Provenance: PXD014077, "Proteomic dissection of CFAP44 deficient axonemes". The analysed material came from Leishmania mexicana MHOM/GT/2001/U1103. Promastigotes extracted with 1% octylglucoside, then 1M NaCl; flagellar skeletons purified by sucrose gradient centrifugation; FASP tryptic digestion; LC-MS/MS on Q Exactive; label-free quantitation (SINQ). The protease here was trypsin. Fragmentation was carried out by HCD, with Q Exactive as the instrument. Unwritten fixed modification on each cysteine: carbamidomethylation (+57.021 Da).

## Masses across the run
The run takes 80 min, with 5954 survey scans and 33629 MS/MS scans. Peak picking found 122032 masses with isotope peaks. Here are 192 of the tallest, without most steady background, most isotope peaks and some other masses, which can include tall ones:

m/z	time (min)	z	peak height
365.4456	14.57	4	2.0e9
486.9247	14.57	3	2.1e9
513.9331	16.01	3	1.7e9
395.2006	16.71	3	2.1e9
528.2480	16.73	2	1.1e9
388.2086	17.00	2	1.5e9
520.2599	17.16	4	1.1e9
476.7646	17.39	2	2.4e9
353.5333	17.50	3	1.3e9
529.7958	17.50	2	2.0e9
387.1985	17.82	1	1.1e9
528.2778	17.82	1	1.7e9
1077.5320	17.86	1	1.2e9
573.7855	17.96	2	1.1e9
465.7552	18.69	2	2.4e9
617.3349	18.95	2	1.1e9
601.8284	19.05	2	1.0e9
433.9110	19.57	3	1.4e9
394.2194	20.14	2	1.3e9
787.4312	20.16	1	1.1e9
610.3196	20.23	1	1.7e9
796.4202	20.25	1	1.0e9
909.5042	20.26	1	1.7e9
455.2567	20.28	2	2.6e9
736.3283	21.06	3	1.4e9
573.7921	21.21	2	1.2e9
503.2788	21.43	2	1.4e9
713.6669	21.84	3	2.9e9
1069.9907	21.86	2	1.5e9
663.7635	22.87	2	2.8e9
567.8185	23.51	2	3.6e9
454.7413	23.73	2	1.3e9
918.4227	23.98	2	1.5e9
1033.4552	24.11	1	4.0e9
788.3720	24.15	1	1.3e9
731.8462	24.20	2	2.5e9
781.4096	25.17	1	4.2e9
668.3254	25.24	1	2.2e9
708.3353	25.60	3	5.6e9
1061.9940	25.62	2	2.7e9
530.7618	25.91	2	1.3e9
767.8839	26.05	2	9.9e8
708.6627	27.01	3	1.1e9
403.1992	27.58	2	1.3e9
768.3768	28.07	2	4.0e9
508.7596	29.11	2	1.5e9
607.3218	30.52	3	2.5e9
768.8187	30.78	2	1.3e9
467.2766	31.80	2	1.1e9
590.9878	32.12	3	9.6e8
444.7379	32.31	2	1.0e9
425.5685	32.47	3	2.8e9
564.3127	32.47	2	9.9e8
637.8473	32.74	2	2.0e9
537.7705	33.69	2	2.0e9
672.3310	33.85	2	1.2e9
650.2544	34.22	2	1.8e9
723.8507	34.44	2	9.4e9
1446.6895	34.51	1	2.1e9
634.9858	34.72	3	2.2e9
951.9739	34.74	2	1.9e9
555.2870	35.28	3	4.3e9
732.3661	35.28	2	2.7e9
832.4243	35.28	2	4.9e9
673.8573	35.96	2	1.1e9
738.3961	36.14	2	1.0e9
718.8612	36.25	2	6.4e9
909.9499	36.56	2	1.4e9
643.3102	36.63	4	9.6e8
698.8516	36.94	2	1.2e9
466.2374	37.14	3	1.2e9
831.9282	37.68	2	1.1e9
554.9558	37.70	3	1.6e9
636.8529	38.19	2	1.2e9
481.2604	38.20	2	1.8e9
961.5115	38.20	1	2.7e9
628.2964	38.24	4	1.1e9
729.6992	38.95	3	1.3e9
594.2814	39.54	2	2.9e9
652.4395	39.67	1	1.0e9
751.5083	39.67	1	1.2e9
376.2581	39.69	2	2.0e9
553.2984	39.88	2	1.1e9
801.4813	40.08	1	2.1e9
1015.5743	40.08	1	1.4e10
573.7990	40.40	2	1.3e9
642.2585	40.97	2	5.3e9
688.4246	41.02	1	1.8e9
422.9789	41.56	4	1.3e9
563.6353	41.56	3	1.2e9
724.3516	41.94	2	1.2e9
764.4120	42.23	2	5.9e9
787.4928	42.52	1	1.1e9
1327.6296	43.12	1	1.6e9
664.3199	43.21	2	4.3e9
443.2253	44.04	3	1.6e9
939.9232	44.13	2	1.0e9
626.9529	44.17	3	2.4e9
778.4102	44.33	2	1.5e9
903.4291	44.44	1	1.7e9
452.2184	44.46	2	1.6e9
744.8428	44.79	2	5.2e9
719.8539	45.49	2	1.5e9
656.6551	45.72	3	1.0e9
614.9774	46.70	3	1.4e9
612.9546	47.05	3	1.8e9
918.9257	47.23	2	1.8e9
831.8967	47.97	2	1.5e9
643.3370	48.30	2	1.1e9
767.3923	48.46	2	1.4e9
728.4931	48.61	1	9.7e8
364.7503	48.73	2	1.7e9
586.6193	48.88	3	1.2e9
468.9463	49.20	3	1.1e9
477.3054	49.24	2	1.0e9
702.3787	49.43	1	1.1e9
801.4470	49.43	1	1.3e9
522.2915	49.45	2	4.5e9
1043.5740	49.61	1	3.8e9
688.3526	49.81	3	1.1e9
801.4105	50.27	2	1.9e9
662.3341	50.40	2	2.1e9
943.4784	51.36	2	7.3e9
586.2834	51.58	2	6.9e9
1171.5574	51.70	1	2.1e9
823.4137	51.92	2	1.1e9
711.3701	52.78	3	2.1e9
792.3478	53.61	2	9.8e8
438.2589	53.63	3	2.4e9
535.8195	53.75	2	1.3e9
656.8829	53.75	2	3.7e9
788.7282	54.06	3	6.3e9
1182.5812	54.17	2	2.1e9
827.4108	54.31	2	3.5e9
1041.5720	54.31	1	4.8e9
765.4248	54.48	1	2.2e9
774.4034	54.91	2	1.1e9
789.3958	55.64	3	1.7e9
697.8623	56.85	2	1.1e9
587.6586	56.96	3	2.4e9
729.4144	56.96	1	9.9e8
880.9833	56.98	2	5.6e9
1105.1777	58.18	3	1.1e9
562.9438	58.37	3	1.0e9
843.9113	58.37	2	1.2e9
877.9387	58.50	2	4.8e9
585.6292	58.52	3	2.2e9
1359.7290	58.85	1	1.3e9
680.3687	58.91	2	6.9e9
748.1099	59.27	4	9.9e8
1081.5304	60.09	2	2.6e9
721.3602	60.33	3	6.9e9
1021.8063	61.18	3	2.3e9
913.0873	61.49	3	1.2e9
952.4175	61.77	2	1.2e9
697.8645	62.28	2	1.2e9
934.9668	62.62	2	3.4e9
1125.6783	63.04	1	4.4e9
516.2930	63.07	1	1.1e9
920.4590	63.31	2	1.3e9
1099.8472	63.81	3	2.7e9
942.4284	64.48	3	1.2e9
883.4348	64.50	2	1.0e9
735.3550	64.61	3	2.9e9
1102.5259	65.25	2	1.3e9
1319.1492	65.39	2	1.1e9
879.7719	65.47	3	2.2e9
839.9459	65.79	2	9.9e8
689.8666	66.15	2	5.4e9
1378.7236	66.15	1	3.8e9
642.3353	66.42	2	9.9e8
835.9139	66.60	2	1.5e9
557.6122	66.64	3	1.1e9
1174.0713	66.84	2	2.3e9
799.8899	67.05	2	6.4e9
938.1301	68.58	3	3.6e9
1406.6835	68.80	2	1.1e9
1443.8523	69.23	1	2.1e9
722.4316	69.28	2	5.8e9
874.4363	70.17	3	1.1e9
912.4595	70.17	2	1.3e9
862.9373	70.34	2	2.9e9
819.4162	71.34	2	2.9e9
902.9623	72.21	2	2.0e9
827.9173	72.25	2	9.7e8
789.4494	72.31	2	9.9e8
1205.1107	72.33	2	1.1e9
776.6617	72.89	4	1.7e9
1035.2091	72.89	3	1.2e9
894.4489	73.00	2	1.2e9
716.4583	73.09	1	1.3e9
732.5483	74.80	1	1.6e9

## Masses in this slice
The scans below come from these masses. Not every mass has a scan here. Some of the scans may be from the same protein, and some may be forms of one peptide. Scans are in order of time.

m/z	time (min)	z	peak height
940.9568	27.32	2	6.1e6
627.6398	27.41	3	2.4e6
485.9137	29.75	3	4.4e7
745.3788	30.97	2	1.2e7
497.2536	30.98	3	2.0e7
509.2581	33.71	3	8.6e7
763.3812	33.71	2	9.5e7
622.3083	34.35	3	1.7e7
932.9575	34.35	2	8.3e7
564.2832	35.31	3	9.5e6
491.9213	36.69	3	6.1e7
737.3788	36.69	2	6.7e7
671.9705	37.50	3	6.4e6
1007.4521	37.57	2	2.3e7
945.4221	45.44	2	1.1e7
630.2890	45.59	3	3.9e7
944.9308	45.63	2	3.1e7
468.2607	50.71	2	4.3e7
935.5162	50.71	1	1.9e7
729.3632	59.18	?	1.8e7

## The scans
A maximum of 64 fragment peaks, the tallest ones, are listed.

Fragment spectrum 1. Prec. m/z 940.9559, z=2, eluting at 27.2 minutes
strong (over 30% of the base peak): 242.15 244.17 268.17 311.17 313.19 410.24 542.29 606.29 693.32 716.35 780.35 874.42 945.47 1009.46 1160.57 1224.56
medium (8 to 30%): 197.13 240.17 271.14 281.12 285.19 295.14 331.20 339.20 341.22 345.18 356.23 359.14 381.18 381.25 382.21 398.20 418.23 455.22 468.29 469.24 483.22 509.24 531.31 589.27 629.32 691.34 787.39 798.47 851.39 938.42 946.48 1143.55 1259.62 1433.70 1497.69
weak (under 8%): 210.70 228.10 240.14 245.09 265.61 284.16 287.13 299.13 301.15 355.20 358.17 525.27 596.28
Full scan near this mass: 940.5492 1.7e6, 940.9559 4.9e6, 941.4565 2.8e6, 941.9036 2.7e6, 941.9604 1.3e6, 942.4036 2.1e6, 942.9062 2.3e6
Interpreted peaks: y4 (509.24) | y5 (606.29) | y6 (693.32) | y7 (780.35) | y8 (851.39) | y9 (938.42) | y10 (1009.46) | y13 (1224.56) | y16 (1497.69) | b3 (242.15) | b4 (313.19) | y3-NH3 (345.18) | y5-CH4SO (542.29) | y5-NH3 (589.27) | y6-CH4SO (629.32) | y7-CH4SO (716.35) | y8-CH4SO (787.39) | y9-CH4SO (874.42) | y10-CH4SO (945.47) | y14-CH4SO (1259.62) | a4 (285.19) | int(GSAA) (287.13) | int(AAAS) (301.15) | int(PM(+15.99)N) (359.14)
Candidate sequences:
- GIAAASSVGSAASASSPM(+15.99)NTK | 99%
Source protein: Flagellar protofilament ribbon protein-like protein (LMXM_10_1190, E9ANC9)

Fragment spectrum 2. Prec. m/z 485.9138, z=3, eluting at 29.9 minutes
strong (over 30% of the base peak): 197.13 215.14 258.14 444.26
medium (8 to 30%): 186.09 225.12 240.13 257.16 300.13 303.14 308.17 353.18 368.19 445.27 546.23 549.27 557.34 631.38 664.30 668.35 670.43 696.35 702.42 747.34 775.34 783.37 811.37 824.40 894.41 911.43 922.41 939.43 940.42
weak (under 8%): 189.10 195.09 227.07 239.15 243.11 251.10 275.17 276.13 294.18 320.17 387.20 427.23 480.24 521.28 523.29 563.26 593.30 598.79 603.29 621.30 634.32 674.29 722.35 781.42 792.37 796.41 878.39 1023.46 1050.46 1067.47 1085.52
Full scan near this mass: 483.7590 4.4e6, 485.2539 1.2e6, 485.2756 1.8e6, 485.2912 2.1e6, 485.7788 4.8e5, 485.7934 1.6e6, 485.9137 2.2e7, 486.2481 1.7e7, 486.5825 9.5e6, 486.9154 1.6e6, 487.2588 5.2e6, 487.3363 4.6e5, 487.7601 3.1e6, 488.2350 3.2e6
Interpreted peaks: y2 (275.17) | y4 (523.29) | y8 (1085.52) | y2-H2O (257.16) | y2-NH3 (258.14) | y5-NH3 (634.32) | y9-NH3++ (598.79) | b2-H2O (225.12) | b3-H2O (353.18) | a2 (215.14) | parent-NH3+++ (480.24)
Candidate sequences:
- ELQDYRQTFQK | 70%
- something else | 30%
Source protein: Flagellar protofilament ribbon protein-like protein (LMXM_10_1190, E9ANC9), if the peptide is right

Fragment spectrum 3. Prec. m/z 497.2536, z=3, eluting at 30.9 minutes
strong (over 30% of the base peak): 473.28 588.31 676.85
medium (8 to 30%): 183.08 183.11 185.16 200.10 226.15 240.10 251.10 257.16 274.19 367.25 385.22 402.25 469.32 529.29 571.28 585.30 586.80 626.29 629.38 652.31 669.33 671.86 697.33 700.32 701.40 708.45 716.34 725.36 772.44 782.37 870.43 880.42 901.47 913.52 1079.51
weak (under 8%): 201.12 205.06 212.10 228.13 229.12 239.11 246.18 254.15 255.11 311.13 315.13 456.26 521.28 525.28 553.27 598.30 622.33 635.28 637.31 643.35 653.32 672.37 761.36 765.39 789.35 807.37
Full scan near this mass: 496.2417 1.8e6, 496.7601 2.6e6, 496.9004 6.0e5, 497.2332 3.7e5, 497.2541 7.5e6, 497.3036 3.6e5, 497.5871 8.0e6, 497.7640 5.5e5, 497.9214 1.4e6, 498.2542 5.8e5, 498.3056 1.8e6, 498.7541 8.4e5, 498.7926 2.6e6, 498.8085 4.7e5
Interpreted peaks: y2 (274.19) | y3 (402.25) | y4 (473.28) | y5 (588.31) | y6 (701.40) | y7 (772.44) | y8 (901.47) | y9++ (529.29) | y10++ (586.80) | y11++ (643.35) | y12++ (671.86) | b2 (205.06) | b7 (789.35) | y2-NH3 (257.16) | y3-NH3 (385.22) | y4-NH3 (456.26) | y5-NH3 (571.28) | b3-CH4SO (254.15) | b5-CH4SO (525.28) | b7-CH4SO (725.36) | a7 (761.36) | int(AQ) (200.10) | int(ID-CO) (201.12) | int(QV) (228.13) | int(ID) (229.12) | int(DAQ) (315.13)
Candidate sequences:
- M(+15.99)GIDREALDAQVR | 99%
Source protein: Flagellar protofilament ribbon protein-like protein (LMXM_10_1190, E9ANC9)

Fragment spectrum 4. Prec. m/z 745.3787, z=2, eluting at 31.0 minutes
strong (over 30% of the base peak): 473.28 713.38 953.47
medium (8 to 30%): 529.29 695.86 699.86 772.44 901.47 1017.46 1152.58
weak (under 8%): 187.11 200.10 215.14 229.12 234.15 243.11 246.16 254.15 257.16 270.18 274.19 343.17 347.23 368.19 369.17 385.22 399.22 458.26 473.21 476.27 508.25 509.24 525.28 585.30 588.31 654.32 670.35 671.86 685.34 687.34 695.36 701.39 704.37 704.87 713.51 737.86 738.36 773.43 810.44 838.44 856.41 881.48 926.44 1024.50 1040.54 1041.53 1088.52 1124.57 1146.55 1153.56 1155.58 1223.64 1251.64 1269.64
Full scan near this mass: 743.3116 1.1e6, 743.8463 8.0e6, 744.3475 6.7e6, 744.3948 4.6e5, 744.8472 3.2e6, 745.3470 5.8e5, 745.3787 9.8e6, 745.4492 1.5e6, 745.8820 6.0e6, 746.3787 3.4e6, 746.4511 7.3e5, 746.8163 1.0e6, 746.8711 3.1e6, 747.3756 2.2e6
Same neutral mass as scan 3, in a different charge state and at about the same time. Recurring here: scan 3's y2, y4, y5, y6, y7, y8, y9++ and y12++.
Interpreted peaks: y2 (274.19) | y4 (473.28) | y5 (588.31) | y6 (701.39) | y7 (772.44) | y8 (901.47) | y9++ (529.29) | y12++ (671.86) | b9 (1017.46) | b9++ (509.24) | y2-NH3 (257.16) | y3-NH3 (385.22) | y10-NH3 (1155.58) | b3-CH4SO (254.15) | b5-CH4SO (525.28) | b6-CH4SO (654.32) | b8-CH4SO (838.44) | b9-CH4SO (953.47) | b10-CH4SO (1024.50) | b12-CH4SO (1251.64) | parent-CH4SO++ (713.38)
Candidate sequences:
- M(+15.99)GIDREALDAQVR | 99%
Source protein: Flagellar protofilament ribbon protein-like protein (LMXM_10_1190, E9ANC9)

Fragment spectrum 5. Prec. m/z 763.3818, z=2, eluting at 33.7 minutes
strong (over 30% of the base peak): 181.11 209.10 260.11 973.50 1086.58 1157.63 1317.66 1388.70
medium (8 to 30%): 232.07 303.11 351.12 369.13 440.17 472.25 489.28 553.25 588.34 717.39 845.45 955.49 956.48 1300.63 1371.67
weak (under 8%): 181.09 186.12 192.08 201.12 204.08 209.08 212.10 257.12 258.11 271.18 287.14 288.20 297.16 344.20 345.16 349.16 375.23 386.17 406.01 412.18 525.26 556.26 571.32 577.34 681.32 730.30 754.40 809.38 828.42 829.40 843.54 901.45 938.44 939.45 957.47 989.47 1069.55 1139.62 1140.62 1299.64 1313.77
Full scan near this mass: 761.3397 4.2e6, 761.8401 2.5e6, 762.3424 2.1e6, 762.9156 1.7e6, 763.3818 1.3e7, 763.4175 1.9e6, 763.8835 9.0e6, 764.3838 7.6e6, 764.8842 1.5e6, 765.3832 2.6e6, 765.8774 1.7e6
Interpreted peaks: y2 (288.20) | y3 (375.23) | y4 (489.28) | y5 (588.34) | y6 (717.39) | y7 (845.45) | y8 (973.50) | y9 (1086.58) | y10 (1157.63) | y11 (1317.66) | y12 (1388.70) | b2 (209.10) | b3 (369.13) | b4 (440.17) | b5 (553.25) | b6 (681.32) | b7 (809.38) | y2-NH3 (271.18) | y4-NH3 (472.25) | y5-NH3 (571.32) | y7-NH3 (828.42) | y8-H2O (955.49) | y8-NH3 (956.48) | y9-NH3 (1069.55) | y10-H2O (1139.62) | y11-H2O (1299.64) | y11-NH3 (1300.63) | y12-NH3 (1371.67) | b3-H2O (351.12) | a2 (181.11) | a4 (412.18) | a5 (525.26) | int(SI) (201.12) | int(AC-CO) (204.08) | int(AC) (232.07) | int(QQ) (257.12) | int(QE) (258.11) | int(ACA) (303.11) | int(CAL) (345.16) | int(QQE) (386.17) | y10-H2O iso1 (1140.62)
Candidate sequences:
- HACALQQEVNSIR | 99%
Source protein: Flagellar protofilament ribbon protein-like protein (LMXM_10_1190, E9ANC9)

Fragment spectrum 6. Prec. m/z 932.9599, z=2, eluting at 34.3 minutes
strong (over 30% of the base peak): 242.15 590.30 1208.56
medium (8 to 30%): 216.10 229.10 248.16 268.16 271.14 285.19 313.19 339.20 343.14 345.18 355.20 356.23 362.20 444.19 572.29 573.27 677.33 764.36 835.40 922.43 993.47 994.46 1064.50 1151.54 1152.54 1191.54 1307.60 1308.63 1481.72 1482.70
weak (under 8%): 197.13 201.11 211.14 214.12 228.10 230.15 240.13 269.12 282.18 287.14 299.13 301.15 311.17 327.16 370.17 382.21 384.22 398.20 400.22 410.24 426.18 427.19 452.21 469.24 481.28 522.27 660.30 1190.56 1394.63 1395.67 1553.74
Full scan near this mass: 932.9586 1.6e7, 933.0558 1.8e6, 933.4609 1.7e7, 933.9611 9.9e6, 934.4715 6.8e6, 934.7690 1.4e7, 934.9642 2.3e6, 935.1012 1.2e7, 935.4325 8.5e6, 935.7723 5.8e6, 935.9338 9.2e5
Against scan 1, this peptide measures about 15.99 Da lighter. Recurring here: that scan's b3 and b4. Moved by the same mass: that scan's y5 to 590.30, y6 to 677.33, y7 to 764.36, y8 to 835.40, y9 to 922.43.
Interpreted peaks: y2 (248.16) | y3 (362.20) | y5 (590.30) | y6 (677.33) | y7 (764.36) | y8 (835.40) | y9 (922.43) | y10 (993.47) | y11 (1064.50) | y12 (1151.54) | y13 (1208.56) | b3 (242.15) | b4 (313.19) | b5 (384.22) | y2-H2O (230.15) | y3-NH3 (345.18) | y5-H2O (572.29) | y5-NH3 (573.27) | y6-NH3 (660.30) | y13-H2O (1190.56) | a4 (285.19) | a5 (356.23) | int(PM-CO) (201.11) | int(AAA) (214.12) | int(NT) (216.10) | int(PM) (229.10) | int(GSAA) (287.14) | int(AAAS) (301.15) | int(PMN) (343.14) | int(PMNT) (444.19) | y12 iso1 (1152.54)
Candidate sequences:
- GIAAASSVGSAASASSPMNTK | 99%
Source protein: Flagellar protofilament ribbon protein-like protein (LMXM_10_1190, E9ANC9)

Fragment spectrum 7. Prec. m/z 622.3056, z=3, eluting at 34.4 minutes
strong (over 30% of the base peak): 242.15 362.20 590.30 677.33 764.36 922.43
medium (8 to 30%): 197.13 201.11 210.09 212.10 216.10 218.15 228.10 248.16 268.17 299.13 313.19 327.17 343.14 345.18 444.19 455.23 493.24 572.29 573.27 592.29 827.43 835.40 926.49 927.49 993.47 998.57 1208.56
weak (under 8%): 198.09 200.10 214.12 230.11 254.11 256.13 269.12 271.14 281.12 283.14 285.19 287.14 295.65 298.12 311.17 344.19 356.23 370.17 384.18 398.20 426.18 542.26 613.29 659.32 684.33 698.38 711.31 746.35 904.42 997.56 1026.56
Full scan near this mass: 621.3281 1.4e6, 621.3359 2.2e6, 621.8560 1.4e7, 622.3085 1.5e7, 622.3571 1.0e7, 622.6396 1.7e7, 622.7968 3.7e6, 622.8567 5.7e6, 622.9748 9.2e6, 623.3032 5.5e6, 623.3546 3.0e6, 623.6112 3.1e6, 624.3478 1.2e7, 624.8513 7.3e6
The same neutral mass as scan 6, at another charge and at about the same time. Shared peaks include scan 6's y3, y5, y6, y7, y8, y9, y10 and y13.
Interpreted peaks: y2 (248.16) | y3 (362.20) | y4 (493.24) | y5 (590.30) | y5++ (295.65) | y6 (677.33) | y7 (764.36) | y8 (835.40) | y9 (922.43) | y10 (993.47) | y13 (1208.56) | b3 (242.15) | b4 (313.19) | y3-H2O (344.19) | y3-NH3 (345.18) | y5-H2O (572.29) | y5-NH3 (573.27) | y5-NH3++ (287.14) | y6-H2O (659.32) | y7-H2O (746.35) | y9-H2O (904.42) | a4 (285.19) | int(NT-H2O) (198.09) | int(AAS-H2O) (212.10) | int(AAA) (214.12) | int(NT) (216.10) | int(AAS) (230.11) | int(PMN) (343.14) | int(PMNT) (444.19)
Candidate sequences:
- GIAAASSVGSAASASSPMNTK | 99%
Source protein: Flagellar protofilament ribbon protein-like protein (LMXM_10_1190, E9ANC9)

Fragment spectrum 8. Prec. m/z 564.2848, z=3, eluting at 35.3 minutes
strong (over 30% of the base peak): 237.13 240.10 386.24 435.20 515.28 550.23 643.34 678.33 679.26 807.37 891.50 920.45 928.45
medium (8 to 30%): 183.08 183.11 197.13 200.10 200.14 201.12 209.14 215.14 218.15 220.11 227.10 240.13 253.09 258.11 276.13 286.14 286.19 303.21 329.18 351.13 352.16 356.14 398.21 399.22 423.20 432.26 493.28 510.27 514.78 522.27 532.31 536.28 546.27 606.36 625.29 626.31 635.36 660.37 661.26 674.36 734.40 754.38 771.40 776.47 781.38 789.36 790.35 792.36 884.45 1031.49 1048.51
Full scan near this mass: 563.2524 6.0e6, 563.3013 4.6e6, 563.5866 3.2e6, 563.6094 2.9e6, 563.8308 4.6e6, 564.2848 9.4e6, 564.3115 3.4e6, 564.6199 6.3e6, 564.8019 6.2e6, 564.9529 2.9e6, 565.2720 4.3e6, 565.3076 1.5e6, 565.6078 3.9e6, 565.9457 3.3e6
Interpreted peaks: y2 (303.21) | y3 (432.26) | y5 (678.33) | y6 (807.37) | y7 (920.45) | y8 (1048.51) | b2 (200.14) | b4 (386.24) | b5 (515.28) | b6 (643.34) | b7 (771.40) | y2-NH3 (286.19) | y4-NH3 (546.27) | y6-H2O (789.36) | y6-NH3 (790.35) | y8-NH3 (1031.49) | b2-NH3 (183.11) | b6-NH3 (626.31) | b7-NH3 (754.38)
Candidate sequences:
- KASVEQQLEDMERK | 99%
Source protein: Reticulon-like protein (LMXM_29_2580, E9B128)

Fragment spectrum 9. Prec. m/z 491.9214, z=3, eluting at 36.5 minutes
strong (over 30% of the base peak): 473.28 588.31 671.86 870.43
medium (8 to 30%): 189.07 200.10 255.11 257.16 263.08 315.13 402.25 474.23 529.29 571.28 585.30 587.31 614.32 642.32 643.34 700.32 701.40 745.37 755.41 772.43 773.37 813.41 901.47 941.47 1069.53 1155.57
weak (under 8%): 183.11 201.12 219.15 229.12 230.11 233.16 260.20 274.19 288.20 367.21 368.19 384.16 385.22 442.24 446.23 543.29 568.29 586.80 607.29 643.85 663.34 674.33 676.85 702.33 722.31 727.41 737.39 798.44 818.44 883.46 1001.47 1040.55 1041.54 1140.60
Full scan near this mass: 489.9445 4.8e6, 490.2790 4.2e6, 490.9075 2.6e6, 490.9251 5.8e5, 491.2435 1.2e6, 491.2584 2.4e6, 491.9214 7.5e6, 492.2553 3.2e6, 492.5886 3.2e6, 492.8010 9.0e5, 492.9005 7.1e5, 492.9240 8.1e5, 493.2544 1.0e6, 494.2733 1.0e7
Against scan 3, this peptide measures about 16.00 Da lighter. Recurring here: that scan's y5, y6, y7, y8, y9++, y10++, y11++ and y12++. Moved by the same mass: that scan's b2 to 189.07, b7 to 773.37.
Interpreted peaks: y2 (274.19) | y3 (402.25) | y4 (473.28) | y5 (588.31) | y6 (701.40) | y7 (772.43) | y8 (901.47) | y9++ (529.29) | y10++ (586.80) | y11++ (643.34) | y12++ (671.86) | b2 (189.07) | b6 (702.33) | b7 (773.37) | b9 (1001.47) | y2-NH3 (257.16) | y3-NH3 (385.22) | y5-NH3 (571.28) | y7-NH3 (755.41) | y8-H2O (883.46) | y8-H2O++ (442.24) | y9-NH3 (1040.55) | y10-NH3 (1155.57) | y12-NH3++ (663.34) | a6 (674.33) | a7 (745.37) | int(AQ) (200.10) | int(ID-CO) (201.12) | int(ID) (229.12) | int(DAQ) (315.13)
Candidate sequences:
- MGIDREALDAQVR | 99%
Source protein: Flagellar protofilament ribbon protein-like protein (LMXM_10_1190, E9ANC9)

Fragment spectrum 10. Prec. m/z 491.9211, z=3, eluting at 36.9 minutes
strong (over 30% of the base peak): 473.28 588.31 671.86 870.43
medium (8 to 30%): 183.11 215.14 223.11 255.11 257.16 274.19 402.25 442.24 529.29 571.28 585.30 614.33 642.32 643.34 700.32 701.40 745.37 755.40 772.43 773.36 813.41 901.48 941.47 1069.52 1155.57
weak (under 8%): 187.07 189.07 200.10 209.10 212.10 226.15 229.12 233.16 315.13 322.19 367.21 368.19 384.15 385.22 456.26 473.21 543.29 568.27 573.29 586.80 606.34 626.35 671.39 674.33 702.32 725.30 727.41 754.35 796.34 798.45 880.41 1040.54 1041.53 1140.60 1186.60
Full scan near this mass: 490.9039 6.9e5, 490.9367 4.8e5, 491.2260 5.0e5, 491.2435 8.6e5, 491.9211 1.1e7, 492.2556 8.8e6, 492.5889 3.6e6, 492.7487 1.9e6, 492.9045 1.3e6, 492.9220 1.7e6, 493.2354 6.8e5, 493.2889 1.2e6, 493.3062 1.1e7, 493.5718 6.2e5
The same precursor as scan 9 and at about the same time. The peaks in common include that scan's y4, y5, y6, y7, y8, y9++, y10++ and y12++.
Interpreted peaks: y2 (274.19) | y3 (402.25) | y4 (473.28) | y5 (588.31) | y6 (701.40) | y7 (772.43) | y8 (901.48) | y9++ (529.29) | y10++ (586.80) | y12++ (671.86) | b2 (189.07) | b5 (573.29) | b6 (702.32) | b7 (773.36) | y2-NH3 (257.16) | y3-NH3 (385.22) | y4-NH3 (456.26) | y5-NH3 (571.28) | y7-NH3 (755.40) | y8-H2O++ (442.24) | y9-NH3 (1040.54) | y10-NH3 (1155.57) | a6 (674.33) | a7 (745.37) | int(DA) (187.07) | int(AQ) (200.10) | int(ID) (229.12) | int(DAQ) (315.13)
Candidate sequences:
- MGIDREALDAQVR | 99%
Source protein: Flagellar protofilament ribbon protein-like protein (LMXM_10_1190, E9ANC9)

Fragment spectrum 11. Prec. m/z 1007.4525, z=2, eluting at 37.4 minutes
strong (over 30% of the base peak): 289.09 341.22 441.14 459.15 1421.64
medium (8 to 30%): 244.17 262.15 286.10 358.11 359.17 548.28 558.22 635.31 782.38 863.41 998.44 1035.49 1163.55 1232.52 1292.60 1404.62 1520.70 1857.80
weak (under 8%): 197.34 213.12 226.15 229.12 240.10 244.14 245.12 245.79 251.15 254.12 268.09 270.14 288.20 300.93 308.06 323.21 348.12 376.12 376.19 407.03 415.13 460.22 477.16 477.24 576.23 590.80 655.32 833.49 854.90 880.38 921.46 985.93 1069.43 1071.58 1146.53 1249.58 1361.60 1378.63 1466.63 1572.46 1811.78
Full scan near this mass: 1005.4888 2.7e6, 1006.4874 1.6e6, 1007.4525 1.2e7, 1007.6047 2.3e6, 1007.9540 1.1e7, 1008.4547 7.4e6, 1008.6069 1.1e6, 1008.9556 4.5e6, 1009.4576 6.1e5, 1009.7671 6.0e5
Interpreted peaks: y2 (262.15) | y3 (376.19) | y4 (477.24) | y5 (548.28) | y6 (635.31) | y7 (782.38) | y10++ (590.80) | y11++ (655.32) | y15++ (863.41) | b2 (289.09) | b3 (376.12) | b4 (477.16) | b5 (576.23) | b10 (1232.52) | b12 (1466.63) | y2-H2O (244.14) | y2-NH3 (245.12) | y3-NH3 (359.17) | y4-NH3 (460.22) | y8-NH3 (921.46) | y9-NH3 (1035.49) | y10-NH3 (1163.55) | y11-NH3 (1292.60) | y12-NH3 (1421.64) | y13-NH3 (1520.70) | y15-NH3++ (854.90) | b3-H2O (358.11) | b4-H2O (459.15) | b5-H2O (558.22) | a3 (348.12) | parent-H2O++ (998.44) | int(VE) (229.12)
Candidate sequences:
- (+42.01)-MDSTVEEQNRFSATNSR | 99%
Source protein: Flagellar protofilament ribbon protein-like protein (LMXM_10_1190, E9ANC9)

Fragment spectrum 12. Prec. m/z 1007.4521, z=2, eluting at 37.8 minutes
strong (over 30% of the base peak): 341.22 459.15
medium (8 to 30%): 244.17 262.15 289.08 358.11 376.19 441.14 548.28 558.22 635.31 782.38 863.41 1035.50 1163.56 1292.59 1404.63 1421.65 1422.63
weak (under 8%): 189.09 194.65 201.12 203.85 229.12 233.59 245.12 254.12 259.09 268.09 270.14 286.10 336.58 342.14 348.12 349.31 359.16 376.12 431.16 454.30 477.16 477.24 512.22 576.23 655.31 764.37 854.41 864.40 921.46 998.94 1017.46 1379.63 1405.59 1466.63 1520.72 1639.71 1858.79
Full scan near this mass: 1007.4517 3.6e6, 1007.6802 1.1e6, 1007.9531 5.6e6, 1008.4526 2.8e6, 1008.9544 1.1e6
Same precursor as scan 11 and at about the same time. The peaks in common include scan 11's y2, y3, y4, y5, y6, y7, y11++ and y15++.
Interpreted peaks: y2 (262.15) | y3 (376.19) | y4 (477.24) | y5 (548.28) | y6 (635.31) | y7 (782.38) | y11++ (655.31) | y15++ (863.41) | b2 (289.08) | b3 (376.12) | b4 (477.16) | b5 (576.23) | y2-NH3 (245.12) | y3-NH3 (359.16) | y7-H2O (764.37) | y8-NH3 (921.46) | y9-NH3 (1035.50) | y10-NH3 (1163.56) | y11-NH3 (1292.59) | y12-NH3 (1421.65) | y13-NH3 (1520.72) | b3-H2O (358.11) | b4-H2O (459.15) | b5-H2O (558.22) | a3 (348.12) | parent-NH3++ (998.94) | int(ST) (189.09) | int(TV) (201.12) | int(VE) (229.12) | int(EE) (259.09)
Candidate sequences:
- (+42.01)-MDSTVEEQNRFSATNSR | 99%
Source protein: Flagellar protofilament ribbon protein-like protein (LMXM_10_1190, E9ANC9)

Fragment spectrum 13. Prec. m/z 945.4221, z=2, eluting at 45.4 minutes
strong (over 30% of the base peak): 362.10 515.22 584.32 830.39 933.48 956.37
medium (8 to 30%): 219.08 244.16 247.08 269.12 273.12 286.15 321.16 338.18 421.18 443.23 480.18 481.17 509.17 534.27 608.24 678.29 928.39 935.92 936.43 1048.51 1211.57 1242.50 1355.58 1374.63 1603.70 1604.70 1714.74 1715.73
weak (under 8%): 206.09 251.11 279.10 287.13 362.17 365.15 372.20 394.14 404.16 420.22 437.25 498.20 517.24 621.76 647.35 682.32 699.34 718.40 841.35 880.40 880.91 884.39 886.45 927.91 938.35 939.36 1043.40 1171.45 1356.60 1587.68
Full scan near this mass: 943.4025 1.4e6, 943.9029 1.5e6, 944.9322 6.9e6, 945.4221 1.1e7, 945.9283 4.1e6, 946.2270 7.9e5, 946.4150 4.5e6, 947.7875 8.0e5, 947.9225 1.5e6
Interpreted peaks: y3 (421.18) | y4 (534.27) | y5 (647.35) | y6 (718.40) | y8 (933.48) | y9 (1048.51) | y10 (1211.57) | y11 (1374.63) | y13 (1603.70) | y14++ (880.40) | b2 (286.15) | b4 (515.22) | b5 (678.29) | b6 (841.35) | b7 (956.37) | b8 (1043.40) | b9 (1171.45) | b10 (1242.50) | b10++ (621.76) | b11 (1355.58) | b14 (1714.74) | y2-NH3 (273.12) | y3-NH3 (404.16) | y4-NH3 (517.24) | b2-NH3 (269.12) | b4-NH3 (498.20) | b7-H2O (938.35) | b7-NH3 (939.36) | a3 (372.20) | parent-H2O++ (935.92) | int(MD-CO) (219.08) | int(MD) (247.08) | int(DY) (279.10) | int(SQA) (287.13) | y14++ iso1 (880.91) | parent-H2O++ iso1 (936.43) | y13 iso1 (1604.70) | b14 iso1 (1715.73)
Candidate sequences:
- ERNDYYDSQALLMDR with an M+1 precursor | 90%
Source protein: Flagellar protofilament ribbon protein-like protein (LMXM_10_1190, E9ANC9)

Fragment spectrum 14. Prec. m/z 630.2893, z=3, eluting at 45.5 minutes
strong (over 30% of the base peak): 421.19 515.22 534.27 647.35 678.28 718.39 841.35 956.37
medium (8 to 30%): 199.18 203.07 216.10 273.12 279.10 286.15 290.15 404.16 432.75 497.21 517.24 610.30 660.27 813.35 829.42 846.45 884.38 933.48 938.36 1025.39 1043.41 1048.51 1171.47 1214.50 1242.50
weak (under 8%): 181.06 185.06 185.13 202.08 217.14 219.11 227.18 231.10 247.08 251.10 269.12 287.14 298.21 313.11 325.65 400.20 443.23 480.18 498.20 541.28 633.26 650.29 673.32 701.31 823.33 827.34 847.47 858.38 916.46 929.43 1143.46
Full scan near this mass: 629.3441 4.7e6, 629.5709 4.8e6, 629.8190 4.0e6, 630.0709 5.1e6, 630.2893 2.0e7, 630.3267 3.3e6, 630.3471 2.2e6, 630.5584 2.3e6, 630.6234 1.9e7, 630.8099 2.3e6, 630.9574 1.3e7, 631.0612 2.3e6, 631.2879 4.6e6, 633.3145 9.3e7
Interpreted peaks: y2 (290.15) | y3 (421.19) | y4 (534.27) | y5 (647.35) | y6 (718.39) | y7 (846.45) | y8 (933.48) | y9 (1048.51) | b2 (286.15) | b3 (400.20) | b4 (515.22) | b5 (678.28) | b6 (841.35) | b7 (956.37) | b8 (1043.41) | b9 (1171.47) | b10 (1242.50) | y2-NH3 (273.12) | y3-NH3 (404.16) | y4-NH3 (517.24) | y7-NH3 (829.42) | y8-NH3 (916.46) | b2-NH3 (269.12) | b4-H2O (497.21) | b4-NH3 (498.20) | b5-H2O (660.27) | b6-H2O (823.33) | b7-H2O (938.36) | b8-H2O (1025.39) | a5 (650.29) | a6 (813.35) | a10 (1214.50) | int(DS-H2O) (185.06) | int(AL) (185.13) | int(LL-CO) (199.18) | int(DS) (203.07) | int(SQ) (216.10) | int(LL) (227.18) | int(MD) (247.08) | int(DY-CO) (251.10) | int(DY) (279.10) | int(SQA) (287.14) | int(ALL) (298.21)
Candidate sequences:
- ERNDYYDSQALLMDR | 99%
Source protein: Flagellar protofilament ribbon protein-like protein (LMXM_10_1190, E9ANC9)

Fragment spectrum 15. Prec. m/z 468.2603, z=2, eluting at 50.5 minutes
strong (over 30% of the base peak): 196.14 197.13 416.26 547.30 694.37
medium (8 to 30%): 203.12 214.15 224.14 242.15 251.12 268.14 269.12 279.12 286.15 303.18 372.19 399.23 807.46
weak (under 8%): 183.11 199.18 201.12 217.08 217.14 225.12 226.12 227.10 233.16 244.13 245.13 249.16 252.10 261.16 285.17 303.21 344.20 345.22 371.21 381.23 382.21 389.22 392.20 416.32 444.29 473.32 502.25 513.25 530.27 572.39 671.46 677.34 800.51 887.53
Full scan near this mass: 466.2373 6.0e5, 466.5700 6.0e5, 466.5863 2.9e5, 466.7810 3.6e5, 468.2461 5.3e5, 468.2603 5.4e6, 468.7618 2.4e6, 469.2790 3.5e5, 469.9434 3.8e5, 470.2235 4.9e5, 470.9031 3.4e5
Interpreted peaks: y2 (303.18) | y3 (416.26) | y4 (547.30) | y5 (694.37) | y6 (807.46) | b2 (242.15) | b3 (389.22) | y2-H2O (285.17) | y2-NH3 (286.15) | y3-NH3 (399.23) | y4-NH3 (530.27) | y5-NH3 (677.34) | b2-H2O (224.14) | b2-NH3 (225.12) | b3-H2O (371.21) | b3-NH3 (372.19) | b4-H2O (502.25) | a2 (214.15) | int(ML-CO) (217.14) | int(LF-CO) (233.16) | int(ML) (245.13) | int(FM-CO) (251.12) | int(LF) (261.16) | int(FM) (279.12) | int(LFM) (392.20)
Candidate sequences:
- QLFMLQR | 99%
Source protein: Flagellar protofilament ribbon protein-like protein (LMXM_10_1190, E9ANC9)

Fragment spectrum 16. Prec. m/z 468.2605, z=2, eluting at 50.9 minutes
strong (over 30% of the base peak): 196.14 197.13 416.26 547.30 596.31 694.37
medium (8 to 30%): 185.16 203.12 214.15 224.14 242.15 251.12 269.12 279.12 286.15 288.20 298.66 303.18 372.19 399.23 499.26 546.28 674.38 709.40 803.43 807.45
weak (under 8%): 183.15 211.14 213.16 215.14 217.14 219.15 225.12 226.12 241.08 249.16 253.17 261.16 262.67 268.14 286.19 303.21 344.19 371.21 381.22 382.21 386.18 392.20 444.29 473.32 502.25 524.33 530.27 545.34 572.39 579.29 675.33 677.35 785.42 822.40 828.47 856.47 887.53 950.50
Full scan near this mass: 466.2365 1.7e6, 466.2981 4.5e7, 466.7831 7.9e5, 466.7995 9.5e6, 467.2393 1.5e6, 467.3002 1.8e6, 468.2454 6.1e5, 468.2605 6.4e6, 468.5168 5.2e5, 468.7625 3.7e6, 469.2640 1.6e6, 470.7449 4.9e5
Same precursor as scan 15 and at about the same time. The peaks in common include that scan's b2, y2, y3, y4, y5 and y6.
Interpreted peaks: y2 (303.18) | y3 (416.26) | y4 (547.30) | y5 (694.37) | y6 (807.45) | b2 (242.15) | y2-NH3 (286.15) | y3-NH3 (399.23) | y4-NH3 (530.27) | y5-NH3 (677.35) | b2-H2O (224.14) | b2-NH3 (225.12) | b3-H2O (371.21) | b3-NH3 (372.19) | b4-H2O (502.25) | a2 (214.15) | int(FM-CO) (251.12) | int(LF) (261.16) | int(FM) (279.12) | int(LFM) (392.20)
Candidate sequences:
- QLFMLQR | 99%
Source protein: Flagellar protofilament ribbon protein-like protein (LMXM_10_1190, E9ANC9)

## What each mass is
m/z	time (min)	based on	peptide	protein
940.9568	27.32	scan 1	GIAAASSVGSAASASSPM(+15.99)NTK	Flagellar protofilament ribbon protein-like protein (E9ANC9)
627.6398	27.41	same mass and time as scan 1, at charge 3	GIAAASSVGSAASASSPM(+15.99)NTK	Flagellar protofilament ribbon protein-like protein (E9ANC9)
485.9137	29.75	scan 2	ELQDYRQTFQK (uncertain)	Flagellar protofilament ribbon protein-like protein (E9ANC9), if the peptide is right
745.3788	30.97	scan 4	M(+15.99)GIDREALDAQVR	Flagellar protofilament ribbon protein-like protein (E9ANC9)
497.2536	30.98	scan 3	M(+15.99)GIDREALDAQVR	Flagellar protofilament ribbon protein-like protein (E9ANC9)
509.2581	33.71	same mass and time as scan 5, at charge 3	HACALQQEVNSIR	Flagellar protofilament ribbon protein-like protein (E9ANC9)
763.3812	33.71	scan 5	HACALQQEVNSIR	Flagellar protofilament ribbon protein-like protein (E9ANC9)
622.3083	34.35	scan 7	GIAAASSVGSAASASSPMNTK	Flagellar protofilament ribbon protein-like protein (E9ANC9)
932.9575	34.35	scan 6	GIAAASSVGSAASASSPMNTK	Flagellar protofilament ribbon protein-like protein (E9ANC9)
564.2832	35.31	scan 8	KASVEQQLEDMERK	Reticulon-like protein (E9B128)
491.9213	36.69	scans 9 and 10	MGIDREALDAQVR	Flagellar protofilament ribbon protein-like protein (E9ANC9)
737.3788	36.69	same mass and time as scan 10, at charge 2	MGIDREALDAQVR	Flagellar protofilament ribbon protein-like protein (E9ANC9)
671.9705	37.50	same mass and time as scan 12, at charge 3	(+42.01)-MDSTVEEQNRFSATNSR	Flagellar protofilament ribbon protein-like protein (E9ANC9)
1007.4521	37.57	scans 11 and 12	(+42.01)-MDSTVEEQNRFSATNSR	Flagellar protofilament ribbon protein-like protein (E9ANC9)
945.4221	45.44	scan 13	ERNDYYDSQALLMDR with an M+1 precursor	Flagellar protofilament ribbon protein-like protein (E9ANC9)
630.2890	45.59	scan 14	ERNDYYDSQALLMDR	Flagellar protofilament ribbon protein-like protein (E9ANC9)
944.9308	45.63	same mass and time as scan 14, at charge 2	ERNDYYDSQALLMDR	Flagellar protofilament ribbon protein-like protein (E9ANC9)
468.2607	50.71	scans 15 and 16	QLFMLQR	Flagellar protofilament ribbon protein-like protein (E9ANC9)
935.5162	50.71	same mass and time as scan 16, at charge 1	QLFMLQR	Flagellar protofilament ribbon protein-like protein (E9ANC9)
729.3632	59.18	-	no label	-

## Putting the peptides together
- Scans 1, 3, 4, 5, 6, 7, 9, 10, 11, 12, 13, 14, 15 and 16: 6 peptides of Flagellar protofilament ribbon protein-like protein (LMXM_10_1190, E9ANC9). These scans cover residues 1-38, 42-48, 60-72 and 83-110 of its 397 residues. Scan 2 may belong here too.